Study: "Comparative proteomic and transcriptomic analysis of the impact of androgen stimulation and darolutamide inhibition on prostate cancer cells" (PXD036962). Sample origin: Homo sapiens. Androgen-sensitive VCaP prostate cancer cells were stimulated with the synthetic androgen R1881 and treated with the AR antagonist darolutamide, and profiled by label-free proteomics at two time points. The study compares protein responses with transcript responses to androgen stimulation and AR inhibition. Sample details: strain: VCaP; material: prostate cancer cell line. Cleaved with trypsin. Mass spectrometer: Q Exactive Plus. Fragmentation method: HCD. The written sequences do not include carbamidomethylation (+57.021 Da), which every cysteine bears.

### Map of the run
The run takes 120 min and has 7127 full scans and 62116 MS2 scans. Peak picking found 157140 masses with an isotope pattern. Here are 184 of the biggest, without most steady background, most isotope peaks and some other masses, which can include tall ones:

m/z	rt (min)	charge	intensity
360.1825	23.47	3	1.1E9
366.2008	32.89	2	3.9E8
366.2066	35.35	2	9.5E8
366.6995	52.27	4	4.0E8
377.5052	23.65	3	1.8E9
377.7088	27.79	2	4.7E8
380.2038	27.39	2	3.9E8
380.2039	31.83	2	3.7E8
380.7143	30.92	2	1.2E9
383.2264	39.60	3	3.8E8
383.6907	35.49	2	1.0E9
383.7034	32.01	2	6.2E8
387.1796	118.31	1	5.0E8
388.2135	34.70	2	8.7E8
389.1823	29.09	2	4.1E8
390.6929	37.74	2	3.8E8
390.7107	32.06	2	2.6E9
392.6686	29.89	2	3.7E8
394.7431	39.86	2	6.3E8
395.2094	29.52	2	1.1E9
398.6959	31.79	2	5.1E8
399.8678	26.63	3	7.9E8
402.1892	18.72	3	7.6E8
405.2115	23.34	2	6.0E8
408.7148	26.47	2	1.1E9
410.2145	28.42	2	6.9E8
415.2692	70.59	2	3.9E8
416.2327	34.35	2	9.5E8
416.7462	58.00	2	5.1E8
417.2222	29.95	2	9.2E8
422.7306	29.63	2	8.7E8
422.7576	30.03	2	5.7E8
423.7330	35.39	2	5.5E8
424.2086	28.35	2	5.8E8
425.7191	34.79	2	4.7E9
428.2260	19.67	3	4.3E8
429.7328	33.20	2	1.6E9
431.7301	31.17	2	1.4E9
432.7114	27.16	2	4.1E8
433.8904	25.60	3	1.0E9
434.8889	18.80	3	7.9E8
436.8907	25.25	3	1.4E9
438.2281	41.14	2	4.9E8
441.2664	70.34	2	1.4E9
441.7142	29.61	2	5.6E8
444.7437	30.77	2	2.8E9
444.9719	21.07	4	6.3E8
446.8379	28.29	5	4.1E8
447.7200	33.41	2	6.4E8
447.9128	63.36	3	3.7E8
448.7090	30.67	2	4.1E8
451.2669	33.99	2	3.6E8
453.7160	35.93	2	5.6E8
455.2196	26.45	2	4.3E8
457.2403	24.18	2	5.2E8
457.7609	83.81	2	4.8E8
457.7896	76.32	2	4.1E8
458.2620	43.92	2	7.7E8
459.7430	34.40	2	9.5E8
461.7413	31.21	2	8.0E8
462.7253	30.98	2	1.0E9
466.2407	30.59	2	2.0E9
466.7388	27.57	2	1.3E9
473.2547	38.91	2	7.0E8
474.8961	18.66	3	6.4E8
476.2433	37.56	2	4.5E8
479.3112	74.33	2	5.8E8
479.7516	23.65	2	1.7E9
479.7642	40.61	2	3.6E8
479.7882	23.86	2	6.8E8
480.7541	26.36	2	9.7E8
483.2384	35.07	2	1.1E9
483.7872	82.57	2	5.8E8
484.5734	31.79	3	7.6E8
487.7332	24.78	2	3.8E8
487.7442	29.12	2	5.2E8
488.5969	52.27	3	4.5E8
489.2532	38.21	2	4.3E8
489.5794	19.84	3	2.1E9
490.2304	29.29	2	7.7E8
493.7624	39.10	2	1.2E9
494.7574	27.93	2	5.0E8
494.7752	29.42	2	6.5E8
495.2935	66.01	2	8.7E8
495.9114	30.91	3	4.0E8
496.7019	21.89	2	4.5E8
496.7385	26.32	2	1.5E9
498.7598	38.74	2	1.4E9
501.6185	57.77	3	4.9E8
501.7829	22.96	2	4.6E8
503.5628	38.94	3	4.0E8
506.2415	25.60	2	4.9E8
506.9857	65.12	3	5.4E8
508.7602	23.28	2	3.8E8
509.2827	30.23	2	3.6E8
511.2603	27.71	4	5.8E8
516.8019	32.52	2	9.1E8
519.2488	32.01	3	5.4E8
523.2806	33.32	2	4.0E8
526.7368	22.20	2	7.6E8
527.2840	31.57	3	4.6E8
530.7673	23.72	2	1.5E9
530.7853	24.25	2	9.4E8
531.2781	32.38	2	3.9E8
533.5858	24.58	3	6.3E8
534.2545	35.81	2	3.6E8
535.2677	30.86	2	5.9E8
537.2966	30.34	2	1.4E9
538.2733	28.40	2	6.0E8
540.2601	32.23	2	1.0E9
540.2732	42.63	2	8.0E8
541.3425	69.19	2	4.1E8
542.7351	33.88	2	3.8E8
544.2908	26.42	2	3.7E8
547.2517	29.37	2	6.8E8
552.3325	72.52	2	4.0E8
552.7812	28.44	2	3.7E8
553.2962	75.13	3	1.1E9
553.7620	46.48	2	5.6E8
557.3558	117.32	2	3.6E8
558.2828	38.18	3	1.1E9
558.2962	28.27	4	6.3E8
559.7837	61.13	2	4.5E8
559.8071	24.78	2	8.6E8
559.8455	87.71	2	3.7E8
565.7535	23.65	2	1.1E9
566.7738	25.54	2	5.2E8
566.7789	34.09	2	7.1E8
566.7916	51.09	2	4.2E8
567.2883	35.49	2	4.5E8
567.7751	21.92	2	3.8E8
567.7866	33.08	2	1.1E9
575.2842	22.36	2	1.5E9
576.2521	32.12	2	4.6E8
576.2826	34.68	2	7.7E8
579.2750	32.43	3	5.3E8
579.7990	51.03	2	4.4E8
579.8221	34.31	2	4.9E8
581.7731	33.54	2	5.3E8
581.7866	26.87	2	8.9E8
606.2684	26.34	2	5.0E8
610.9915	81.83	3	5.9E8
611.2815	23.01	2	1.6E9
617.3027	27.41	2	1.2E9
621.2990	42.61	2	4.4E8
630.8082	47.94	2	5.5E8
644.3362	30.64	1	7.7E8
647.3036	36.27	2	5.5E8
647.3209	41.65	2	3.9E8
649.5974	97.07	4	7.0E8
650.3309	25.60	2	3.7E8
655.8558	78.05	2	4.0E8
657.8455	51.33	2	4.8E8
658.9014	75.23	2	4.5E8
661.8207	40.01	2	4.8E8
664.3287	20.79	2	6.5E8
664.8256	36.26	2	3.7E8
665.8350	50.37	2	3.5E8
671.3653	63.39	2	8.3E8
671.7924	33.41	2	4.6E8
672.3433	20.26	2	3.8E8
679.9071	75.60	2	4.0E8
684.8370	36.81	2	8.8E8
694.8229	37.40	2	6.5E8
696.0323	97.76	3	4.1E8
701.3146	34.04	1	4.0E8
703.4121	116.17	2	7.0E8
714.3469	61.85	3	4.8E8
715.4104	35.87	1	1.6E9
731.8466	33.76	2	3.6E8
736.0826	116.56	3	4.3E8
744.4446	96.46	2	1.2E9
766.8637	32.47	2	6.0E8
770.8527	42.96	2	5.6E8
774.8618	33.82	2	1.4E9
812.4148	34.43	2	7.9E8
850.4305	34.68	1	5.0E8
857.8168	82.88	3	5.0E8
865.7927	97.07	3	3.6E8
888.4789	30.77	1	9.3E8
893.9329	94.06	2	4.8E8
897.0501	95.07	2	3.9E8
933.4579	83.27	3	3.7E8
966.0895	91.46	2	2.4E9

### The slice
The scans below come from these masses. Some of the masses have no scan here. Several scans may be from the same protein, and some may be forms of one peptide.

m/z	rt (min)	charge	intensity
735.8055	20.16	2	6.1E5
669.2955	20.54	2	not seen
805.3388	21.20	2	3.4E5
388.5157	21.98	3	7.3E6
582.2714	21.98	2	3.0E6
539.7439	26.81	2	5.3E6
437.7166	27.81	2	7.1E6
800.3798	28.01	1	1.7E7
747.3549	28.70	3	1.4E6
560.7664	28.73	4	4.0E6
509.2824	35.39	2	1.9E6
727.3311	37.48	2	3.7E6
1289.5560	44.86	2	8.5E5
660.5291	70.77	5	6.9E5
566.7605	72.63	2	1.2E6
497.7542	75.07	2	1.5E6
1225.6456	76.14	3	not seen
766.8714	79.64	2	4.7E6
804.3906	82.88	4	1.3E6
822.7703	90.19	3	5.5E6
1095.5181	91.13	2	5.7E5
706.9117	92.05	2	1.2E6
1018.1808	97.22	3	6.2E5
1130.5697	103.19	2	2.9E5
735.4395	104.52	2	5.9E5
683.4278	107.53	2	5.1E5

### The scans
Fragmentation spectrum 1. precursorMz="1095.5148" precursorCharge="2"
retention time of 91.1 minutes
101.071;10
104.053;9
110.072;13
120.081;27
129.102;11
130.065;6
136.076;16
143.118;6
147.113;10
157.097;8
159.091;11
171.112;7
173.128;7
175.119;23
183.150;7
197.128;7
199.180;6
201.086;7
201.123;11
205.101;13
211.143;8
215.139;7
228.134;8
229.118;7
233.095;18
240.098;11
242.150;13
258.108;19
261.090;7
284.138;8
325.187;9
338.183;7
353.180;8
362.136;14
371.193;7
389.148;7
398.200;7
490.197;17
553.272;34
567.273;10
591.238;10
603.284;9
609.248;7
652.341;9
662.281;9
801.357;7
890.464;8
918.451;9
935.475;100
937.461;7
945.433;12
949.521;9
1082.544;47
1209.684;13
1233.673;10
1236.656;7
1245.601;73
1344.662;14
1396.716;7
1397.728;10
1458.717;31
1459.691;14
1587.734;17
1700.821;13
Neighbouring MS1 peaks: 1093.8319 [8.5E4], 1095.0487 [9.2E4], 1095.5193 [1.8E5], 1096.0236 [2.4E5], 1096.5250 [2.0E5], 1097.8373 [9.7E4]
Best match: TMEQLENVYFPWVSQYR [very likely, 90%]
Source protein: Exocyst complex component 6 (EXOC6, Q8TAG9)
Interpreted peaks: {"101.071": "imm Q", "104.053": "imm M", "120.081": "imm F", "136.076": "imm Y", "159.091": "imm W", "175.119": "y1", "205.101": "a2", "233.095": "b2", "240.098": "EQ-H2O internal", "242.150": "QL internal", "258.108": "EQ internal", "261.090": "ME internal", "284.138": "PW internal", "338.183": "y2", "353.180": "EQL-H2O internal", "362.136": "b3", "371.193": "EQL internal", "389.148": "MEQ internal", "490.197": "b4", "553.272": "y4", "603.284": "b5", "652.341": "y5", "918.451": "y7-NH3", "935.475": "y7", "945.433": "b8", "1082.544": "y8", "1245.601": "y9", "1344.662": "y10", "1458.717": "y11", "1700.821": "y13"}

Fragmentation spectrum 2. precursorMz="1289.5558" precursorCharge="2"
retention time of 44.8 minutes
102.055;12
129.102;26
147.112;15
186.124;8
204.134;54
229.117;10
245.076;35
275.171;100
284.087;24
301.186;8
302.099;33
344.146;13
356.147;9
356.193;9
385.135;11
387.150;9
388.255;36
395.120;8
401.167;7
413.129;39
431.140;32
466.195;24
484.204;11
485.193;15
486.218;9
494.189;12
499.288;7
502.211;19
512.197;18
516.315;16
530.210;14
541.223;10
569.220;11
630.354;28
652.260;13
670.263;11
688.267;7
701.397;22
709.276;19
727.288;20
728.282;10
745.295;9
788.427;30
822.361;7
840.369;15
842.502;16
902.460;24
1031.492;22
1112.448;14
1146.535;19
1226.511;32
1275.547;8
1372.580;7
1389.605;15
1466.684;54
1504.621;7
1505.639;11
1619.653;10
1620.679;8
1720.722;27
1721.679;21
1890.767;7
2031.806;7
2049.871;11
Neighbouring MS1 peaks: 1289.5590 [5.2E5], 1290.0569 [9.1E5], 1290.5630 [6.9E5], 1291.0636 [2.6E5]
Best match: EGDEVGTGITDDNEDENSANQIAGK [near certain, 99%]
Source protein: Integrator complex subunit 14 (INTS14, Q96SY0)
Interpreted peaks: {"102.055": "a1", "129.102": "y1-H2O", "147.112": "y1", "186.124": "y2-H2O", "204.134": "y2", "229.117": "EV internal", "245.076": "DE internal", "275.171": "y3", "284.087": "b3-H2O", "302.099": "b3", "344.146": "DEV internal", "356.193": "NQI internal", "388.255": "y4", "401.167": "GDEV internal", "413.129": "b4-H2O", "431.140": "b4", "499.288": "y5-NH3", "502.211": "a5", "512.197": "b5-H2O", "516.315": "y5", "530.210": "b5", "569.220": "b6-H2O", "630.354": "y6", "670.263": "b7-H2O", "688.267": "b7", "701.397": "y7", "727.288": "b8-H2O", "745.295": "b8", "788.427": "y8", "840.369": "b9-H2O", "902.460": "y9", "1031.492": "y10", "1146.535": "y11", "1372.580": "y13-NH3", "1389.605": "y13", "1504.621": "y14", "1619.653": "y15", "1720.722": "y16"}

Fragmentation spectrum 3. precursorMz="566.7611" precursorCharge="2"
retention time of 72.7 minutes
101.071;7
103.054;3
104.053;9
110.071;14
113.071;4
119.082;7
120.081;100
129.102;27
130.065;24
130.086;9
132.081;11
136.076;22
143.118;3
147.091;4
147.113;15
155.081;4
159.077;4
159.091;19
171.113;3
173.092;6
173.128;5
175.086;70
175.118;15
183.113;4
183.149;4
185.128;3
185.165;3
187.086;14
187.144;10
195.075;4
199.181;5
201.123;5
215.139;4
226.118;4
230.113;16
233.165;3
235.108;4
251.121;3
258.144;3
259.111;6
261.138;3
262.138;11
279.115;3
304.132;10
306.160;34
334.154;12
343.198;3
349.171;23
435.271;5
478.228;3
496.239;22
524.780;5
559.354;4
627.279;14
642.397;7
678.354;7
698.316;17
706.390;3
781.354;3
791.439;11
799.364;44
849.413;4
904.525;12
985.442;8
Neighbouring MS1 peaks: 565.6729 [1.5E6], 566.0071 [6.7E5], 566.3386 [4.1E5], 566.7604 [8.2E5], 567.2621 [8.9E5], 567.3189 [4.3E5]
Best match: FWTAMFSDK [near certain, 99%]
Source protein: Phosphatidylinositol 4-kinase alpha (PI4KA, P42356) (or a close relative)
Interpreted peaks: {"104.053": "imm M", "120.081": "imm F", "129.102": "y1-H2O", "130.086": "y1-NH3", "147.113": "y1", "155.081": "TA-H2O internal", "159.091": "imm W", "173.092": "TA internal", "235.108": "FS internal", "251.121": "MF-CO internal", "262.138": "y2", "279.115": "MF internal", "304.132": "TAM internal", "306.160": "a2", "334.154": "b2", "349.171": "y3", "478.228": "y4-H2O", "496.239": "y4", "627.279": "y5", "698.316": "y6", "781.354": "y7-H2O", "799.364": "y7", "985.442": "y8"}

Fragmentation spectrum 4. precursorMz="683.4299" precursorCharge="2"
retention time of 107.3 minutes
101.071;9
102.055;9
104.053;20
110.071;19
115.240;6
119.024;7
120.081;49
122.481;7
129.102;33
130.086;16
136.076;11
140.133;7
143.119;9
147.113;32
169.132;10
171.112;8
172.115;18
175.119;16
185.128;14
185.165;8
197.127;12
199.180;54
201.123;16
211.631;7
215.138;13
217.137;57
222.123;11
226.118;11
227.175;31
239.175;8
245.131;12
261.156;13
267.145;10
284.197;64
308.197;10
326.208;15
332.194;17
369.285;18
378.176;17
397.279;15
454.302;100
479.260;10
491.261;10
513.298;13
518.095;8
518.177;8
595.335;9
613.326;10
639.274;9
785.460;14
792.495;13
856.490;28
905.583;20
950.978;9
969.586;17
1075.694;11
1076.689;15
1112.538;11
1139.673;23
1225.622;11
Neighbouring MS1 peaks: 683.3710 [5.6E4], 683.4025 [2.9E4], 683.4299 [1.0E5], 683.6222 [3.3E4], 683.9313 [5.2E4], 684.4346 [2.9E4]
Best match: ILGLLAAM[Oxidation]LPPLK [near certain, 99%]
Source protein: Zinc finger ZZ-type and EF-hand domain-containing protein 1 (ZZEF1, O43149)
Interpreted peaks: {"104.053": "imm M", "129.102": "y1-H2O", "130.086": "y1-NH3", "147.113": "y1", "199.180": "a2", "227.175": "b2", "284.197": "b3", "308.197": "LPP internal", "369.285": "a4", "397.279": "b4", "454.302": "y4", "785.460": "y7", "792.495": "y8-CH4SO", "856.490": "y8", "905.583": "y9-CH4SO", "969.586": "y9", "1139.673": "y11"}

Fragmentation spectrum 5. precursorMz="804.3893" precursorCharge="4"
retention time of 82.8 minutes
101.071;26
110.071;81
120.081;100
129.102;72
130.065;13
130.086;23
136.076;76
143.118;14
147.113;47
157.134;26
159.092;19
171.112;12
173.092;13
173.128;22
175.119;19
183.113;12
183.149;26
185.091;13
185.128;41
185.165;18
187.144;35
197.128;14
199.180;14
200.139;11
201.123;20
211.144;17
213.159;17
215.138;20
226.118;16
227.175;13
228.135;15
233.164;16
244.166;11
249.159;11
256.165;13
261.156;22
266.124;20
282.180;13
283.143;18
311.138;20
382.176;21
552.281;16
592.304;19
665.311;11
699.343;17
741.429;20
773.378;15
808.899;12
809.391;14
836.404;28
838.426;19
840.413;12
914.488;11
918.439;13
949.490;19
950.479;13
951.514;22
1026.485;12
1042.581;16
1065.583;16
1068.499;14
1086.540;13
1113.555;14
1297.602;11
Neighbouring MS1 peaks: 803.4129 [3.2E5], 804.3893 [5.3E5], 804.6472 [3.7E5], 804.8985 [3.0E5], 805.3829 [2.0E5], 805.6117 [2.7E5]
Best match: HQNWVSGLSQHTGLAM[Oxidation]ATESILHFAGYNK with an M+1 precursor [likely, 70%] / HQNWVSGLSQ[Deamidated]HTGLAM[Oxidation]ATESILHFAGYNK [long shot, 5%] / something else [long shot, 25%]
Source protein: Phosphatidylinositol 4-kinase alpha (PI4KA, P42356), if the peptide is right
Interpreted peaks for the leading candidate: {"101.071": "imm Q", "110.071": "imm H", "120.081": "imm F", "129.102": "y1-H2O", "130.086": "y1-NH3", "136.076": "imm Y", "147.113": "y1", "159.092": "imm W", "261.156": "y2", "266.124": "b2", "552.281": "y5", "665.311": "b5", "699.343": "y6", "773.378": "b14(2+)", "808.899": "b15(2+)", "836.404": "y7", "949.490": "y8"}

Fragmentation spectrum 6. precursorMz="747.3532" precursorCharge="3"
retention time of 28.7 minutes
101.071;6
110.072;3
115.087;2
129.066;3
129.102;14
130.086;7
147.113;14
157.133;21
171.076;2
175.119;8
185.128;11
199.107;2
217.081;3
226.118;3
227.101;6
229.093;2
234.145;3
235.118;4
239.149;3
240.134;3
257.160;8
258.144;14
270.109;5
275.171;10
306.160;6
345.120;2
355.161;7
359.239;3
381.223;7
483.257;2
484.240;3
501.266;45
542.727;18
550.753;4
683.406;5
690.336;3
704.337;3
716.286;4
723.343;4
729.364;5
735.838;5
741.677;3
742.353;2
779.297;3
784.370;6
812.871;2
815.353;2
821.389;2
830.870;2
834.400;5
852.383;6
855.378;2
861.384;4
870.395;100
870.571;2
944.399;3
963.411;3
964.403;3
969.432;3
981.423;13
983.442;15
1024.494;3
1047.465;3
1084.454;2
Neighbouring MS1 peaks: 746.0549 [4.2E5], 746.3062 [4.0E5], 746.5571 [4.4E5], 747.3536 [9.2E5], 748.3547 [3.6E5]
Best match: GDREEEVERPVSSPGDPEQK [near certain, 99%]
Source protein: Zinc finger ZZ-type and EF-hand domain-containing protein 1 (ZZEF1, O43149)
Interpreted peaks: {"101.071": "imm Q", "129.102": "y1-H2O", "130.086": "y1-NH3", "147.113": "y1", "199.107": "PE-CO internal", "227.101": "PE internal", "257.160": "y2-H2O", "258.144": "y2-NH3", "270.109": "PGD internal", "275.171": "y2", "355.161": "PEQ internal", "483.257": "y4-H2O", "484.240": "y4-NH3", "501.266": "y4", "550.753": "b9(2+)", "716.286": "b6", "735.838": "b13(2+)", "741.677": "prec-NH3(3+)", "784.370": "b14(2+)", "812.871": "b15(2+)", "815.353": "b7", "861.384": "b16-H2O(2+)", "870.395": "b16(2+)", "944.399": "b8", "983.442": "b18(2+)", "1047.465": "b19(2+)"}

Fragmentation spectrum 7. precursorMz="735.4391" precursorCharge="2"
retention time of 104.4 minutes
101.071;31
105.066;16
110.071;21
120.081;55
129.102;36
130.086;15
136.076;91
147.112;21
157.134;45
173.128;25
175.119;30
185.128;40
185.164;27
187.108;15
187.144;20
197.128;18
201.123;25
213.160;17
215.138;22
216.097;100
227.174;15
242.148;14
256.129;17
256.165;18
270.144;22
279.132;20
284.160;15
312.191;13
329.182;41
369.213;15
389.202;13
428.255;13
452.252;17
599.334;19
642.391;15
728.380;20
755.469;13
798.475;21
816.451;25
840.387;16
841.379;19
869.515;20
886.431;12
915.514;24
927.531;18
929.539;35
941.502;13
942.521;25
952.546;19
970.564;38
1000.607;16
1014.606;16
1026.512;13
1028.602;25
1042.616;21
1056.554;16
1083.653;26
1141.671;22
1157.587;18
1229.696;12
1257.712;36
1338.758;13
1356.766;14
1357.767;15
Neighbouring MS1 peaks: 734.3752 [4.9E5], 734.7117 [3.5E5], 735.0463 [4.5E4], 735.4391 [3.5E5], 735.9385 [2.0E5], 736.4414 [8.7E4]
Best match: LISQIVSSITAS[Dehydrated]LR [long shot, 35%] / something else [likely, 65%]
Source protein: Tubulin alpha-1C chain (TUBA1C, Q9BQE3) (or a close relative), if the peptide is right
Interpreted peaks: {"101.071": "imm Q", "175.119": "y1", "227.174": "b2", "428.255": "y4", "642.391": "y6", "816.451": "y8", "915.514": "y9", "1014.606": "a10", "1028.602": "y10", "1042.616": "b10", "1338.758": "y13-H2O", "1356.766": "y13", "1357.767": "y13 iso1"}

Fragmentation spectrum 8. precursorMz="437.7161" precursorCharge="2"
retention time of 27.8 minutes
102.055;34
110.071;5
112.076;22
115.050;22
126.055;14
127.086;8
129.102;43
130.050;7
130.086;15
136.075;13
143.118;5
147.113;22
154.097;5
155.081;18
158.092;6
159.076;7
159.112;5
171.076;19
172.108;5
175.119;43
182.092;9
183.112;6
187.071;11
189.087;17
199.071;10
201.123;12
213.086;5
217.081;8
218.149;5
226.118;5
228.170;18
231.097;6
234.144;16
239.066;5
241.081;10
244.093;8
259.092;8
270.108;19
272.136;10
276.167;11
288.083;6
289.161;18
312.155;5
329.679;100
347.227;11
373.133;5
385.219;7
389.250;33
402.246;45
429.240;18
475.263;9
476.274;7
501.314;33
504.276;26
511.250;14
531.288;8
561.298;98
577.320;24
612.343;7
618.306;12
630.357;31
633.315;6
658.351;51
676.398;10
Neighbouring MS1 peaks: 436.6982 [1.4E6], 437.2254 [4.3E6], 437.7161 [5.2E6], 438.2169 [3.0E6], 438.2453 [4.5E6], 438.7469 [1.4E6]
Best match: ESPGDLTR [near certain, 99%]
Source protein: Zinc finger ZZ-type and EF-hand domain-containing protein 1 (ZZEF1, O43149)
Interpreted peaks: {"102.055": "a1", "158.092": "y1-NH3", "175.119": "y1", "189.087": "a2", "199.071": "b2-H2O", "217.081": "b2", "270.108": "PGD internal", "276.167": "y2", "329.679": "y6(2+)", "389.250": "y3", "504.276": "y4", "561.298": "y5", "658.351": "y6"}

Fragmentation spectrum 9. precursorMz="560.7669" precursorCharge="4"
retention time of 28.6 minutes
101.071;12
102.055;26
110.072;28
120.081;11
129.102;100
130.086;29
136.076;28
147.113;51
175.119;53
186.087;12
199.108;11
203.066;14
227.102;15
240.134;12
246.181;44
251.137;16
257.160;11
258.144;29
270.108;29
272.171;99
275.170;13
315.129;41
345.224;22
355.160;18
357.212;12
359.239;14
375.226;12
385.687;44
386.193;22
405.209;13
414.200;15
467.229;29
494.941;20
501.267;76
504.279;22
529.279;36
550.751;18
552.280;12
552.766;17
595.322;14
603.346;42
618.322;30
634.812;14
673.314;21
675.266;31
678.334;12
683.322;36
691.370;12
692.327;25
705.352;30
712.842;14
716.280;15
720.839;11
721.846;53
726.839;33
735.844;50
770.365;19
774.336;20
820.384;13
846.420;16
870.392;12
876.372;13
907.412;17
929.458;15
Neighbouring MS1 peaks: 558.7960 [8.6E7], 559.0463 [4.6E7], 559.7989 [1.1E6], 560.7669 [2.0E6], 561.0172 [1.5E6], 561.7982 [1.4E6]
Same neutral mass as scan 6, at another charge and at about the same time. Recurring here: that scan's b6, b9(2+), b13(2+), b16(2+), y1, y2 and y4.
Best match: GDREEEVERPVSSPGDPEQK [very likely, 90%]
Source protein: Zinc finger ZZ-type and EF-hand domain-containing protein 1 (ZZEF1, O43149)
Interpreted peaks: {"101.071": "imm Q", "102.055": "imm E", "129.102": "y1-H2O", "130.086": "y1-NH3", "147.113": "y1", "251.137": "y4(2+)", "257.160": "y2-H2O", "258.144": "y2-NH3", "270.108": "PGD internal", "275.170": "y2", "355.160": "PEQ internal", "385.687": "y7(2+)", "501.267": "y4", "550.751": "b9(2+)", "673.314": "y6", "683.322": "b12-H2O(2+)", "692.327": "b12(2+)", "716.280": "b6", "726.839": "b13-H2O(2+)", "735.844": "b13(2+)", "770.365": "y7", "870.392": "b16(2+)"}
Probably co-isolated: DSGRGDSVSDSGSDALR [z=3] - y1 175.119, b2 203.066, y3 359.239, y6 618.322, b7 675.266, y7 705.352, b8 774.336, y8 820.384, y9 907.412

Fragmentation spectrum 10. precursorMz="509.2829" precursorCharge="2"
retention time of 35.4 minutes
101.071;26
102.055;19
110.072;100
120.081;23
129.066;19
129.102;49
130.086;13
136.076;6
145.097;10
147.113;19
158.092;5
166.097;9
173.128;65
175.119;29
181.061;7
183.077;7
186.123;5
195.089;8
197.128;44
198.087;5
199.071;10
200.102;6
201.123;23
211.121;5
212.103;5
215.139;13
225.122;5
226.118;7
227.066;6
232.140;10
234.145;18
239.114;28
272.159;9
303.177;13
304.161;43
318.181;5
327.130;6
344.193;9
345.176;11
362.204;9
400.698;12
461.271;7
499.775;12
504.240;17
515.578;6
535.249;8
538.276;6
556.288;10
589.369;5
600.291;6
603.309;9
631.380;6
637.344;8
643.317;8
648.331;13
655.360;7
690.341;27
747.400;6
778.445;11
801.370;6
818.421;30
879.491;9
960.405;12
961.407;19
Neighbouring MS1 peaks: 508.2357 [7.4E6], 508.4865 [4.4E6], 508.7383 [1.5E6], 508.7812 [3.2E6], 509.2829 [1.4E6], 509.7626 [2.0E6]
Best match: unidentified

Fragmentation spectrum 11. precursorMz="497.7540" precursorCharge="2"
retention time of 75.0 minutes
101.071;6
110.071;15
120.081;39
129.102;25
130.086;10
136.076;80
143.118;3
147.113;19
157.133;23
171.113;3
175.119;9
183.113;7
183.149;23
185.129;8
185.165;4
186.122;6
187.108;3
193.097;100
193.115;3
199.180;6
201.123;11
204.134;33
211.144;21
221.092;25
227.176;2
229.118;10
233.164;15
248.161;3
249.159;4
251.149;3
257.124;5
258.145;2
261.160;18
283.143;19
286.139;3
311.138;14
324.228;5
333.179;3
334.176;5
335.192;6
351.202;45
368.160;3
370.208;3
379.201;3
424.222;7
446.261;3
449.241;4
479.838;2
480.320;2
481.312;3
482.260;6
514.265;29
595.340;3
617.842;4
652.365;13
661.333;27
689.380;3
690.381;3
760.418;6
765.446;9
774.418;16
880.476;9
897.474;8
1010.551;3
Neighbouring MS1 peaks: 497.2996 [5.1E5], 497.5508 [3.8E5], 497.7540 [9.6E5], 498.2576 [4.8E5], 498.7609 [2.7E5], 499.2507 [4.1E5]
Best match: GYLFYFGK [near certain, 99%]
Source protein: Leukemia inhibitory factor receptor (LIFR, P42702)
Interpreted peaks: {"120.081": "imm F", "129.102": "y1-H2O", "130.086": "y1-NH3", "136.076": "imm Y", "147.113": "y1", "186.122": "y2-H2O", "187.108": "y2-NH3", "193.097": "a2", "204.134": "y2", "221.092": "b2", "233.164": "LF-CO internal", "261.160": "LF internal", "283.143": "FY-CO internal", "311.138": "FY internal", "334.176": "b3", "351.202": "y3", "368.160": "YFG internal", "379.201": "y6-NH3(2+)", "424.222": "YLF internal", "514.265": "y4", "661.333": "y5", "774.418": "y6"}

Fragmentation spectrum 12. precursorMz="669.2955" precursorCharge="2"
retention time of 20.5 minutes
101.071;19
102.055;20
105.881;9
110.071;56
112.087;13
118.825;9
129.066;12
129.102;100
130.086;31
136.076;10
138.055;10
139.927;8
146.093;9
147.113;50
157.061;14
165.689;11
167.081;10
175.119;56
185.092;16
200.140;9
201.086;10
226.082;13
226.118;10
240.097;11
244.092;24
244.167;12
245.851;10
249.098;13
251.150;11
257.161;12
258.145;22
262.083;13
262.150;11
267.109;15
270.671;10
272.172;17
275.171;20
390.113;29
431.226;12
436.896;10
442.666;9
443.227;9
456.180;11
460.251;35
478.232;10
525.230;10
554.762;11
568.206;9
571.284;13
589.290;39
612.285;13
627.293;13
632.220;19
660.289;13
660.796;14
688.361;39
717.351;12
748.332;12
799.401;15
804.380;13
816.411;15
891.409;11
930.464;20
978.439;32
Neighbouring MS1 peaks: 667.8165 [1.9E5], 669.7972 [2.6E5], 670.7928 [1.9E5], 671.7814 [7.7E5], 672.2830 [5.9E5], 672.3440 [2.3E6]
Best match: EMM[Oxidation]NQVEGQQK [very likely, 95%]
Source protein: Oxysterol-binding protein-related protein 10 (OSBPL10, Q9BXB5)
Interpreted peaks: {"101.071": "imm Q", "102.055": "a1", "129.102": "y1-H2O", "130.086": "y1-NH3", "147.113": "y1", "257.161": "y2-H2O", "258.145": "y2-NH3", "275.171": "y2", "390.113": "b3-H2O", "443.227": "y4-NH3", "460.251": "y4", "571.284": "y5-H2O", "589.290": "y5", "632.220": "b5-H2O", "660.289": "prec-H2O(2+)", "660.796": "prec-H2O(2+) iso1", "688.361": "y6", "799.401": "y7-NH3", "930.464": "y8"}

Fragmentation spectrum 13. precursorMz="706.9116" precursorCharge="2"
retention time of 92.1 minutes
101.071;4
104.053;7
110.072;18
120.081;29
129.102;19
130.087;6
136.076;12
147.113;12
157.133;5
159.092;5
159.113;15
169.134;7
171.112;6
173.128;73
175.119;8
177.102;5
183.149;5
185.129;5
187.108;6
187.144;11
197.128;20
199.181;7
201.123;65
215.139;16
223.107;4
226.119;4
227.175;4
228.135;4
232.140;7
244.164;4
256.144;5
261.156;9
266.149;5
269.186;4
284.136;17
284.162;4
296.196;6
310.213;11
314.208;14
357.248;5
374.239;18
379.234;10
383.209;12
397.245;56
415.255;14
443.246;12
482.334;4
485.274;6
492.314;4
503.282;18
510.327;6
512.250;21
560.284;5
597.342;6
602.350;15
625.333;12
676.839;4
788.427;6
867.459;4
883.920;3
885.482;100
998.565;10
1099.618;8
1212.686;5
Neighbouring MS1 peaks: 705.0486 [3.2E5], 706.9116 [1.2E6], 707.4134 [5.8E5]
Best match: SILTIPWVELGGK [near certain, 99%]
Source protein: Oxysterol-binding protein-related protein 10 (OSBPL10, Q9BXB5)
Interpreted peaks: {"129.102": "y1-H2O", "130.087": "y1-NH3", "147.113": "y1", "159.092": "imm W", "171.112": "LG internal", "173.128": "a2", "187.108": "y2-NH3", "187.144": "LT-CO internal", "197.128": "LT-H2O internal", "199.181": "IL-CO internal", "201.123": "b2", "215.139": "LT internal", "227.175": "IL internal", "228.135": "LGG internal", "261.156": "y3", "296.196": "b3-H2O", "314.208": "b3", "374.239": "y4", "383.209": "PWV internal", "397.245": "b4-H2O", "415.255": "b4", "443.246": "y8(2+)", "485.274": "y5-H2O", "503.282": "y5", "510.327": "b5-H2O", "512.250": "PWVE internal", "602.350": "y6", "625.333": "PWVEL internal", "788.427": "y7", "885.482": "y8", "998.565": "y9", "1099.618": "y10"}

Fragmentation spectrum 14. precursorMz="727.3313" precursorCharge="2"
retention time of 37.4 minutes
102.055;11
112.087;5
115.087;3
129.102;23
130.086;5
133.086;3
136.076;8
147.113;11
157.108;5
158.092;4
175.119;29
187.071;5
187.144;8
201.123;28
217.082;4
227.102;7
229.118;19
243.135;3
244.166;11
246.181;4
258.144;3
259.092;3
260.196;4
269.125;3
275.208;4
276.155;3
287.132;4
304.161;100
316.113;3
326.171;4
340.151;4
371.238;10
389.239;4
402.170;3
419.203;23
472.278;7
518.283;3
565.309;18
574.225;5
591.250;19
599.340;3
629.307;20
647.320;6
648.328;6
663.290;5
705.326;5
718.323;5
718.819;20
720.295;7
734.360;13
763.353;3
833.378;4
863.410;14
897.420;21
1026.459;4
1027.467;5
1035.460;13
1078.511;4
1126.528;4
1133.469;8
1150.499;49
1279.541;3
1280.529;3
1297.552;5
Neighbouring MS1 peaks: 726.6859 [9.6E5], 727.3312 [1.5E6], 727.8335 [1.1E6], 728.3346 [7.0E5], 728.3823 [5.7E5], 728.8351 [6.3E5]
Best match: RFDGDELTTDER [near certain, 99%]
Source protein: Zinc finger ZZ-type and EF-hand domain-containing protein 1 (ZZEF1, O43149)
Interpreted peaks: {"102.055": "imm E", "112.087": "imm R-NH3", "157.108": "y1-H2O", "158.092": "y1-NH3", "175.119": "y1", "217.082": "TD internal", "243.135": "EL internal", "287.132": "y2-NH3", "304.161": "y2", "419.203": "b3", "574.225": "b5-NH3", "591.250": "b5", "718.323": "prec-H2O(2+)", "718.819": "prec-NH3(2+)", "720.295": "b6", "734.360": "y6", "833.378": "b7", "863.410": "y7", "1133.469": "b10-NH3", "1150.499": "b10", "1279.541": "b11", "1280.529": "y11-NH3", "1297.552": "y11"}

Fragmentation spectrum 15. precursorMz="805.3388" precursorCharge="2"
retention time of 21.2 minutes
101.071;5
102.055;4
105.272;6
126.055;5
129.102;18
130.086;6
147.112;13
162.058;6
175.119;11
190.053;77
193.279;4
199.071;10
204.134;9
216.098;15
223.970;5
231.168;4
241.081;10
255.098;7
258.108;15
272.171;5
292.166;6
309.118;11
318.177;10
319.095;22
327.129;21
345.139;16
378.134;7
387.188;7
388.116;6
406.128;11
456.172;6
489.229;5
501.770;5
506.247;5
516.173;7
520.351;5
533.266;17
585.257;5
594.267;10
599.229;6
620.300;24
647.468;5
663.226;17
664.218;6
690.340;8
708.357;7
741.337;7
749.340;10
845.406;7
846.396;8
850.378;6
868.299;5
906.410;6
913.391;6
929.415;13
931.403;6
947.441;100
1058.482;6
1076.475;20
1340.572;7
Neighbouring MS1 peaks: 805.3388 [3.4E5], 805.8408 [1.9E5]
Best match: [Acetyl]-M[Oxidation]ESQEPTESSQNGK [near certain, 99%]
Source protein: ADP-sugar pyrophosphatase (NUDT5, Q9UKK9)
Interpreted peaks: {"101.071": "imm Q", "102.055": "imm E", "129.102": "y1-H2O", "130.086": "y1-NH3", "147.112": "y1", "162.058": "a1", "190.053": "b1", "204.134": "y2", "216.098": "SQ internal", "255.098": "b2-CH4SO", "258.108": "QE internal", "318.177": "y3", "319.095": "b2", "327.129": "ESQ-H2O internal", "345.139": "ESQ internal", "378.134": "a3", "388.116": "b3-H2O", "406.128": "b3", "516.173": "b4-H2O", "533.266": "y5", "594.267": "y11-NH3(2+)", "599.229": "b5-CH4SO", "620.300": "y6", "663.226": "b5", "749.340": "y7", "947.441": "y9", "1076.475": "y10"}

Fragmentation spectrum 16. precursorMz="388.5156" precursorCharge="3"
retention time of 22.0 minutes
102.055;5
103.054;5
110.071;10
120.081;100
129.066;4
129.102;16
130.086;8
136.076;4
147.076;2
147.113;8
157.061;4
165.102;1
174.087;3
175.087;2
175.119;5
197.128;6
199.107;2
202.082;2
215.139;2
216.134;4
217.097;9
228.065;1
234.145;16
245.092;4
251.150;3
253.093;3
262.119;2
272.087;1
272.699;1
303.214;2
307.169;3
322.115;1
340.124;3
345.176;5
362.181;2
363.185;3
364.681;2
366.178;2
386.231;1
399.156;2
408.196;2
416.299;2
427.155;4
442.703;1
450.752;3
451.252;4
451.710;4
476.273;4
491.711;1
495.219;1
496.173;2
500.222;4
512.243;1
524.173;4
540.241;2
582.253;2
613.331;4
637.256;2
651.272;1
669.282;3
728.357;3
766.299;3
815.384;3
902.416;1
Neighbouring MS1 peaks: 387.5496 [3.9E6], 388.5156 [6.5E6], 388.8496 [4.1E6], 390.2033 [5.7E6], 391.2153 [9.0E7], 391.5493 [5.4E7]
Best match: FNSSDHIESK [near certain, 99%]
Source protein: H/ACA ribonucleoprotein complex non-core subunit NAF1 (NAF1, Q96HR8)
Interpreted peaks: {"102.055": "imm E", "110.071": "imm H", "120.081": "imm F", "129.102": "y1-H2O", "130.086": "y1-NH3", "147.113": "y1", "174.087": "NS-CO internal", "202.082": "NS internal", "216.134": "y2-H2O", "234.145": "y2", "245.092": "b2-NH3", "251.150": "HI internal", "253.093": "DH internal", "262.119": "b2", "307.169": "y5(2+)", "322.115": "SDH-H2O internal", "340.124": "SDH internal", "345.176": "y3-H2O", "363.185": "y3", "364.681": "y6(2+)", "366.178": "DHI internal", "408.196": "y7(2+)", "427.155": "SSDH internal", "442.703": "y8-H2O(2+)", "451.710": "y8(2+)", "476.273": "y4", "495.219": "DHIE internal", "500.222": "y9-NH3(2+)", "613.331": "y5", "728.357": "y6", "815.384": "y7", "902.416": "y8"}

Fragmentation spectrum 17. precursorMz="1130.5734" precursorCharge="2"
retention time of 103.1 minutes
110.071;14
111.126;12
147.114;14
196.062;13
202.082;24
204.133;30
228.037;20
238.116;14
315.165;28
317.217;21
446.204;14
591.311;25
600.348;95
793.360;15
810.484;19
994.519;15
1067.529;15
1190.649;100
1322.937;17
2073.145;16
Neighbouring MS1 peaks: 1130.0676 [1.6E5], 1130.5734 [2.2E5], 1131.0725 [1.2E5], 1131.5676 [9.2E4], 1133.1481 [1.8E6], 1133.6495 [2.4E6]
Best match: SNLMM[Oxidation]SLFEPGPEPLPWLGK with an M+1 precursor [very likely, 90%] / SNLM[Oxidation]MSLFEPGPEPLPWLGK with an M+1 precursor [long shot, 5%]
Source protein: Integrator complex subunit 14 (INTS14, Q96SY0)
Interpreted peaks for the leading candidate: {"147.114": "y1", "202.082": "b2", "204.133": "y2", "315.165": "b3", "317.217": "y3", "446.204": "b4", "591.311": "PGPEPL internal", "600.348": "y5", "793.360": "b7", "810.484": "y7", "1190.649": "y11"}

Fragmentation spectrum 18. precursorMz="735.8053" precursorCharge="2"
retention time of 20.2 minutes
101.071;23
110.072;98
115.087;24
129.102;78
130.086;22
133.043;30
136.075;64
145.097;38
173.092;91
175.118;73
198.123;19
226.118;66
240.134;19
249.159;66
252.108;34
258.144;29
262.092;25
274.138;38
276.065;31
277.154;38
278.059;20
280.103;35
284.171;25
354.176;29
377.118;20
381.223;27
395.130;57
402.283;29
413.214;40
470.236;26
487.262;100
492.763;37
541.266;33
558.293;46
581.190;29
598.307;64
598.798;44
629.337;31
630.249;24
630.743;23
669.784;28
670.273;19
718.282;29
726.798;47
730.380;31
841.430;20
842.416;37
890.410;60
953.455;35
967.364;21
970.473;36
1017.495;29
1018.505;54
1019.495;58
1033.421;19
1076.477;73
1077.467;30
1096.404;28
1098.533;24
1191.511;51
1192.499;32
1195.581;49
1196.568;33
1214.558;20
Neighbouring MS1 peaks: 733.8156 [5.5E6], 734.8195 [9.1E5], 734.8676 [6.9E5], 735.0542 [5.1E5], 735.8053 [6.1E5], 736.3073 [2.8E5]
Best match: [Formyl]-NHDGECTAAPTNR [very likely, 90%]
Source protein: Nuclear pore complex protein Nup160 (NUP160, Q12769)
Interpreted peaks: {"110.072": "imm H", "133.043": "imm C(cam)", "175.118": "y1", "240.134": "AAP internal", "252.108": "a2", "262.092": "b2-H2O", "280.103": "b2", "377.118": "b3-H2O", "395.130": "b3", "470.236": "y4-NH3", "487.262": "y4", "541.266": "y5-NH3", "558.293": "y5", "581.190": "b5", "629.337": "y6", "726.798": "prec-H2O(2+)", "730.380": "y7", "890.410": "y8", "1076.477": "y10", "1191.511": "y11"}

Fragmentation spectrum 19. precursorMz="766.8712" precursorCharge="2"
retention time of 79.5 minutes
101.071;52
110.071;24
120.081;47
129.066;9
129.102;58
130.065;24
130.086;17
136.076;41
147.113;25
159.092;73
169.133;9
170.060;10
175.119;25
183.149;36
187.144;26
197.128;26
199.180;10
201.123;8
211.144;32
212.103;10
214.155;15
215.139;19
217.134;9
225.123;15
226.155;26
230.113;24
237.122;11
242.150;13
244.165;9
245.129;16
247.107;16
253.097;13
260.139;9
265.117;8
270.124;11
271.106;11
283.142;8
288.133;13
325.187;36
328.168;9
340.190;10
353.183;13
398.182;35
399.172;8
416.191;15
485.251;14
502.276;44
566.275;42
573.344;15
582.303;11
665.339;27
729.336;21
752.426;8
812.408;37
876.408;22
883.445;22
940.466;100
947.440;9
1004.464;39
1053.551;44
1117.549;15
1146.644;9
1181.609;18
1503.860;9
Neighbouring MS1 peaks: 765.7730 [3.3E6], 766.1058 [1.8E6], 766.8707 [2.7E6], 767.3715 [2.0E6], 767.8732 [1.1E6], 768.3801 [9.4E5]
Best match: WTQLGAFYPFM[Oxidation]R [near certain, 99%]
Source protein: Lysosomal alpha-glucosidase (GAA, P10253)
Interpreted peaks: {"101.071": "imm Q", "120.081": "imm F", "136.076": "imm Y", "159.092": "imm W", "175.119": "y1", "242.150": "LGA internal", "260.139": "a2", "270.124": "b2-H2O", "288.133": "b2", "398.182": "b3-H2O", "416.191": "b3", "502.276": "y4-CH4SO", "566.275": "y4", "665.339": "y5-CH4SO", "729.336": "y5", "812.408": "y6-CH4SO", "876.408": "y6", "883.445": "y7-CH4SO", "940.466": "y8-CH4SO", "947.440": "y7", "1004.464": "y8", "1053.551": "y9-CH4SO", "1117.549": "y9", "1181.609": "y10-CH4SO"}

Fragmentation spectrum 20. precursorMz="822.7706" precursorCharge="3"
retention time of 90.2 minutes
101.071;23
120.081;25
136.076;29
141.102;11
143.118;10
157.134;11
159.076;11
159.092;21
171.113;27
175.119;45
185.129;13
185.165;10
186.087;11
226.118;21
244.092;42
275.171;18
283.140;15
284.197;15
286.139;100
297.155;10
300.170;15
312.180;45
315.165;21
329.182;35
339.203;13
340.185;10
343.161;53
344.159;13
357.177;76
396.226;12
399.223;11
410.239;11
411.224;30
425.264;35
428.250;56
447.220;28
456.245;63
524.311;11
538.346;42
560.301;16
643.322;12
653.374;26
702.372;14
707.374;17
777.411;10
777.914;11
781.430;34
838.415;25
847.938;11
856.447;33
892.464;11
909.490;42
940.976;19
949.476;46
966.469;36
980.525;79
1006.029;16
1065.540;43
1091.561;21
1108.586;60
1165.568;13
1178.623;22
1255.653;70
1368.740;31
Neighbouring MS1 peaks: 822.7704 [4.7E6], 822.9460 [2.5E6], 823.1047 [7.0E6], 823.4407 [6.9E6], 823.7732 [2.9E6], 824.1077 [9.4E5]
Best match: LGDAVIWGTGQLFQAQQDLLHR [near certain, 99%]
Source protein: Nuclear pore complex protein Nup160 (NUP160, Q12769)
Interpreted peaks: {"101.071": "imm Q", "120.081": "imm F", "143.118": "a2", "159.076": "GT internal", "159.092": "imm W", "171.113": "b2", "175.119": "y1", "186.087": "GQ internal", "244.092": "QD internal", "284.197": "AVI internal", "286.139": "b3", "300.170": "IW internal", "312.180": "y2", "329.182": "a4", "343.161": "GDAV internal", "357.177": "b4", "399.223": "DAVI internal", "425.264": "y3", "428.250": "a5", "456.245": "b5", "538.346": "y4", "653.374": "y5", "777.411": "y13(2+)", "777.914": "y13(2+) iso1", "781.430": "y6", "847.938": "y15-NH3(2+)", "856.447": "y15(2+)", "892.464": "y7-NH3", "909.490": "y7", "940.976": "y16-NH3(2+)", "980.525": "y8", "1006.029": "y17(2+)", "1091.561": "y9-NH3", "1108.586": "y9", "1255.653": "y10", "1368.740": "y11"}
Probably co-isolated: LAGPQLVQMFIGDGAK [z=2] - b2 185.129, y3 275.171, b4 339.203, y5 447.220, y6 560.301, y7 707.374, y8 838.415, y9 966.469, y10 1065.540, y11 1178.623

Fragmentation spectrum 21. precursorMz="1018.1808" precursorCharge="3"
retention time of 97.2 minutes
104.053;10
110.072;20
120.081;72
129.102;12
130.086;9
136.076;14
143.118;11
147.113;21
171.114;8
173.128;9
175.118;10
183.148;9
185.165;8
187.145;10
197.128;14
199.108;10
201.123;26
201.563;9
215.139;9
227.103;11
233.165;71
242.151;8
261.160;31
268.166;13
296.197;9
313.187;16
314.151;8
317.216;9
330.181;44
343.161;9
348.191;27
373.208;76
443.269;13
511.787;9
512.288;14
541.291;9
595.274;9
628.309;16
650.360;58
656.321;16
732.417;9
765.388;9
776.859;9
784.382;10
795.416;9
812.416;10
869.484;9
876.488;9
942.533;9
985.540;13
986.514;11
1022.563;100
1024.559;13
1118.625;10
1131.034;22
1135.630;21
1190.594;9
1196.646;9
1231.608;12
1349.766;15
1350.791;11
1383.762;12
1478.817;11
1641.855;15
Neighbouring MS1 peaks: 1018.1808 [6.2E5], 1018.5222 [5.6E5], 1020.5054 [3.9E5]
Best match: FISLMSLSSDGCIYETLIPIRPADPEK [very likely, 90%]
Source protein: Nucleolar protein 11 (NOL11, Q9H8H0)
Interpreted peaks: {"104.053": "imm M", "120.081": "imm F", "129.102": "y1-H2O", "130.086": "y1-NH3", "136.076": "imm Y", "147.113": "y1", "173.128": "IS-CO internal", "187.145": "TL-CO internal", "197.128": "TL-H2O internal", "199.108": "PE-CO internal", "201.123": "IS internal", "215.139": "TL internal", "227.103": "PE internal", "233.165": "a2", "261.160": "b2", "330.181": "b3-H2O", "348.191": "b3", "373.208": "y3", "443.269": "b4-H2O", "511.787": "y9(2+)", "650.360": "PIRPAD internal", "656.321": "y6", "812.416": "y7", "869.484": "y15-NH3(2+)", "986.514": "y17(2+)", "1022.563": "y9", "1118.625": "y10-NH3", "1135.630": "y10", "1190.594": "b21-NH3(2+)", "1349.766": "y12", "1478.817": "y13", "1641.855": "y14"}

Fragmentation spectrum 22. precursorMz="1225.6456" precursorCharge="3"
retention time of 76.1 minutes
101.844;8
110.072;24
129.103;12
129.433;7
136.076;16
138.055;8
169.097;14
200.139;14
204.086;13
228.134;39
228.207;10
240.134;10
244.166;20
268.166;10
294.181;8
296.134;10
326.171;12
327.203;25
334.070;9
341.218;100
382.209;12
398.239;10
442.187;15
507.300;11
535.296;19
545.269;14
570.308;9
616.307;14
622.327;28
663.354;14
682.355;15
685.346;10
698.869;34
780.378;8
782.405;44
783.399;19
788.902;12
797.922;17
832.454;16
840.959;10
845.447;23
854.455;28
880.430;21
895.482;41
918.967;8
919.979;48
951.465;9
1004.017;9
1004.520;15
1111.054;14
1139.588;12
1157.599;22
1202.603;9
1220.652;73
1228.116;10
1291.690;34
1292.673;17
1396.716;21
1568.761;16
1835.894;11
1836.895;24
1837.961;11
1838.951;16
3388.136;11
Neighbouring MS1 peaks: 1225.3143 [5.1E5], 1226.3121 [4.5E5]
Best match: NLVAHSPLTSHPAAPTLMPAVN[Deamidated]YAPLDLPGSAEPPK [very likely, 90%]
Source protein: Homeobox protein Hox-B13 (HOXB13, Q92826)
Interpreted peaks: {"110.072": "imm H", "129.103": "y1-H2O", "136.076": "imm Y", "169.097": "PA internal", "200.139": "a2", "228.134": "b2", "240.134": "PAA internal", "244.166": "y2", "268.166": "PAV internal", "296.134": "AHS internal", "326.171": "PLD internal", "327.203": "b3", "341.218": "y3", "398.239": "b4", "507.300": "a5", "535.296": "b5", "570.308": "b11-H2O(2+)", "622.327": "b6", "663.354": "b13(2+)", "685.346": "y7", "698.869": "b14(2+)", "782.405": "y8", "788.902": "b16-H2O(2+)", "797.922": "b16(2+)", "832.454": "b8", "845.447": "b17-H2O(2+)", "854.455": "b17(2+)", "895.482": "y9", "918.967": "y18(2+)", "919.979": "b18(2+)", "1004.017": "b20(2+)", "1004.520": "b20(2+) iso1", "1111.054": "b22(2+)", "1139.588": "b11-H2O", "1157.599": "b11", "1202.603": "y24-NH3(2+)", "1220.652": "y12", "1228.116": "b24(2+)", "1291.690": "y13", "1396.716": "b14", "1838.951": "b18"}

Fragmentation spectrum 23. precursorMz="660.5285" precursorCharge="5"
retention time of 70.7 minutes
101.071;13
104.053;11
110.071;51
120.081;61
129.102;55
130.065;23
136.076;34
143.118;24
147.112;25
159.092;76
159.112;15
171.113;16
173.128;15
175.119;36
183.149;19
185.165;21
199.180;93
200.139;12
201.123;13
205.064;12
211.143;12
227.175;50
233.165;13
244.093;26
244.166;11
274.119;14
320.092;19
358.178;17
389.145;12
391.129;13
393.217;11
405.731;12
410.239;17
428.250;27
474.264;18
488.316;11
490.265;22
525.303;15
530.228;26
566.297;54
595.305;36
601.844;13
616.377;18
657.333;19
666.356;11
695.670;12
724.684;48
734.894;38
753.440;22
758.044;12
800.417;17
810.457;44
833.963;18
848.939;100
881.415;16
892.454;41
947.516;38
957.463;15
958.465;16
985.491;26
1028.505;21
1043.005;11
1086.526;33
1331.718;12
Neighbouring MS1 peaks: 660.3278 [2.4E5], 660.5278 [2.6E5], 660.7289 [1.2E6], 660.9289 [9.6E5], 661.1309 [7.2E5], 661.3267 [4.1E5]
Best match: LLSNPLM[Oxidation]GDAVSDWSPMHEAAIHGHQLSLR [near certain, 99%]
Source protein: Ankyrin repeat and SOCS box protein 9 (ASB9, Q96DX5)
Interpreted peaks: {"101.071": "imm Q", "104.053": "imm M", "110.071": "imm H", "143.118": "AV-CO internal", "159.092": "imm W", "171.113": "AV internal", "173.128": "LS-CO internal", "175.119": "y1", "183.149": "PL-CO internal", "199.180": "a2", "201.123": "LS internal", "205.064": "M[Oxidation]G internal", "211.143": "PL internal", "227.175": "b2", "244.093": "GDA internal", "274.119": "WS internal", "320.092": "M[Oxidation]GD internal", "358.178": "PLM[Oxidation] internal", "389.145": "SDW internal", "391.129": "M[Oxidation]GDA internal", "405.731": "y7(2+)", "410.239": "b4-H2O", "428.250": "b4", "474.264": "y8(2+)", "488.316": "y4", "490.265": "y13(3+)", "525.303": "b5", "530.228": "PLM[Oxidation]GD internal", "566.297": "y15(3+)", "595.305": "y16(3+)", "601.844": "y11(2+)", "616.377": "y5", "657.333": "y17(3+)", "666.356": "y12(2+)", "695.670": "y18(3+)", "724.684": "y19(3+)", "734.894": "y13(2+)", "753.440": "y6", "800.417": "y14(2+)", "810.457": "y7", "848.939": "y15(2+)", "892.454": "y16(2+)", "947.516": "y8", "957.463": "b9", "958.465": "b9 iso1", "985.491": "y17(2+)", "1028.505": "b10", "1043.005": "y18(2+)", "1086.526": "y19(2+)", "1331.718": "y12"}

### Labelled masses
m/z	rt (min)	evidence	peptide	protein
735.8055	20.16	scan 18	[Formyl]-NHDGECTAAPTNR	NUP160
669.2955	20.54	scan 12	EMM[Oxidation]NQVEGQQK	OSBPL10
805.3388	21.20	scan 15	[Acetyl]-M[Oxidation]ESQEPTESSQNGK	NUDT5
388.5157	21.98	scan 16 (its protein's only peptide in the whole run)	FNSSDHIESK	NAF1 (rests on one peptide)
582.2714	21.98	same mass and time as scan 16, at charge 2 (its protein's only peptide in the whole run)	FNSSDHIESK	NAF1 (rests on one peptide)
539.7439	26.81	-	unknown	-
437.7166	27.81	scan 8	ESPGDLTR	ZZEF1
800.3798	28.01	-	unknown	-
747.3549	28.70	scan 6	GDREEEVERPVSSPGDPEQK	ZZEF1
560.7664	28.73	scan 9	GDREEEVERPVSSPGDPEQK	ZZEF1
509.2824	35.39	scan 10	unknown	-
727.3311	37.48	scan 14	RFDGDELTTDER	ZZEF1
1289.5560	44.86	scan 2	EGDEVGTGITDDNEDENSANQIAGK	INTS14
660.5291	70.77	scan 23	LLSNPLM[Oxidation]GDAVSDWSPMHEAAIHGHQLSLR	ASB9
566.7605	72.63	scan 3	FWTAMFSDK	PI4KA (or a close relative)
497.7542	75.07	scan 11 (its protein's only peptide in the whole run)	GYLFYFGK	LIFR (rests on one peptide)
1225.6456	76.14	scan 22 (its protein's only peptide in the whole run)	NLVAHSPLTSHPAAPTLMPAVN[Deamidated]YAPLDLPGSAEPPK	HOXB13 (rests on one peptide)
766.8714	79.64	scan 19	WTQLGAFYPFM[Oxidation]R	GAA
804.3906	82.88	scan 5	HQNWVSGLSQHTGLAM[Oxidation]ATESILHFAGYNK with an M+1 precursor (uncertain)	PI4KA, if the peptide is right
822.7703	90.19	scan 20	LGDAVIWGTGQLFQAQQDLLHR	NUP160
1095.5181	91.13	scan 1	TMEQLENVYFPWVSQYR	EXOC6
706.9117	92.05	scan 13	SILTIPWVELGGK	OSBPL10
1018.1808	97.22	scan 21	FISLMSLSSDGCIYETLIPIRPADPEK	NOL11
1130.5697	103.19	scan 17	SNLMM[Oxidation]SLFEPGPEPLPWLGK with an M+1 precursor (site uncertain)	INTS14
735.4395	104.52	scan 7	LISQIVSSITAS[Dehydrated]LR (only a guess)	TUBA1C (or a close relative), if the peptide is right
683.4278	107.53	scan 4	ILGLLAAM[Oxidation]LPPLK	ZZEF1

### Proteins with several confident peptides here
- Scans 2 and 17: 2 peptides of Integrator complex subunit 14 (INTS14, Q96SY0). These scans cover residues 281-305 and 346-365 of its 518 residues.
- Scans 4, 6, 8, 9 and 14: 4 peptides of Zinc finger ZZ-type and EF-hand domain-containing protein 1 (ZZEF1, O43149). These scans cover residues 232-239, 2089-2101, 2432-2451 and 2502-2513 of its 2961 residues.
- Scans 12 and 13: 2 peptides of Oxysterol-binding protein-related protein 10 (OSBPL10, Q9BXB5). These scans cover residues 243-253 and 598-610 of its 764 residues.
- Scans 18 and 20: 2 peptides of Nuclear pore complex protein Nup160 (NUP160, Q12769). These scans cover residues 744-765 and 1161-1173 of its 1436 residues.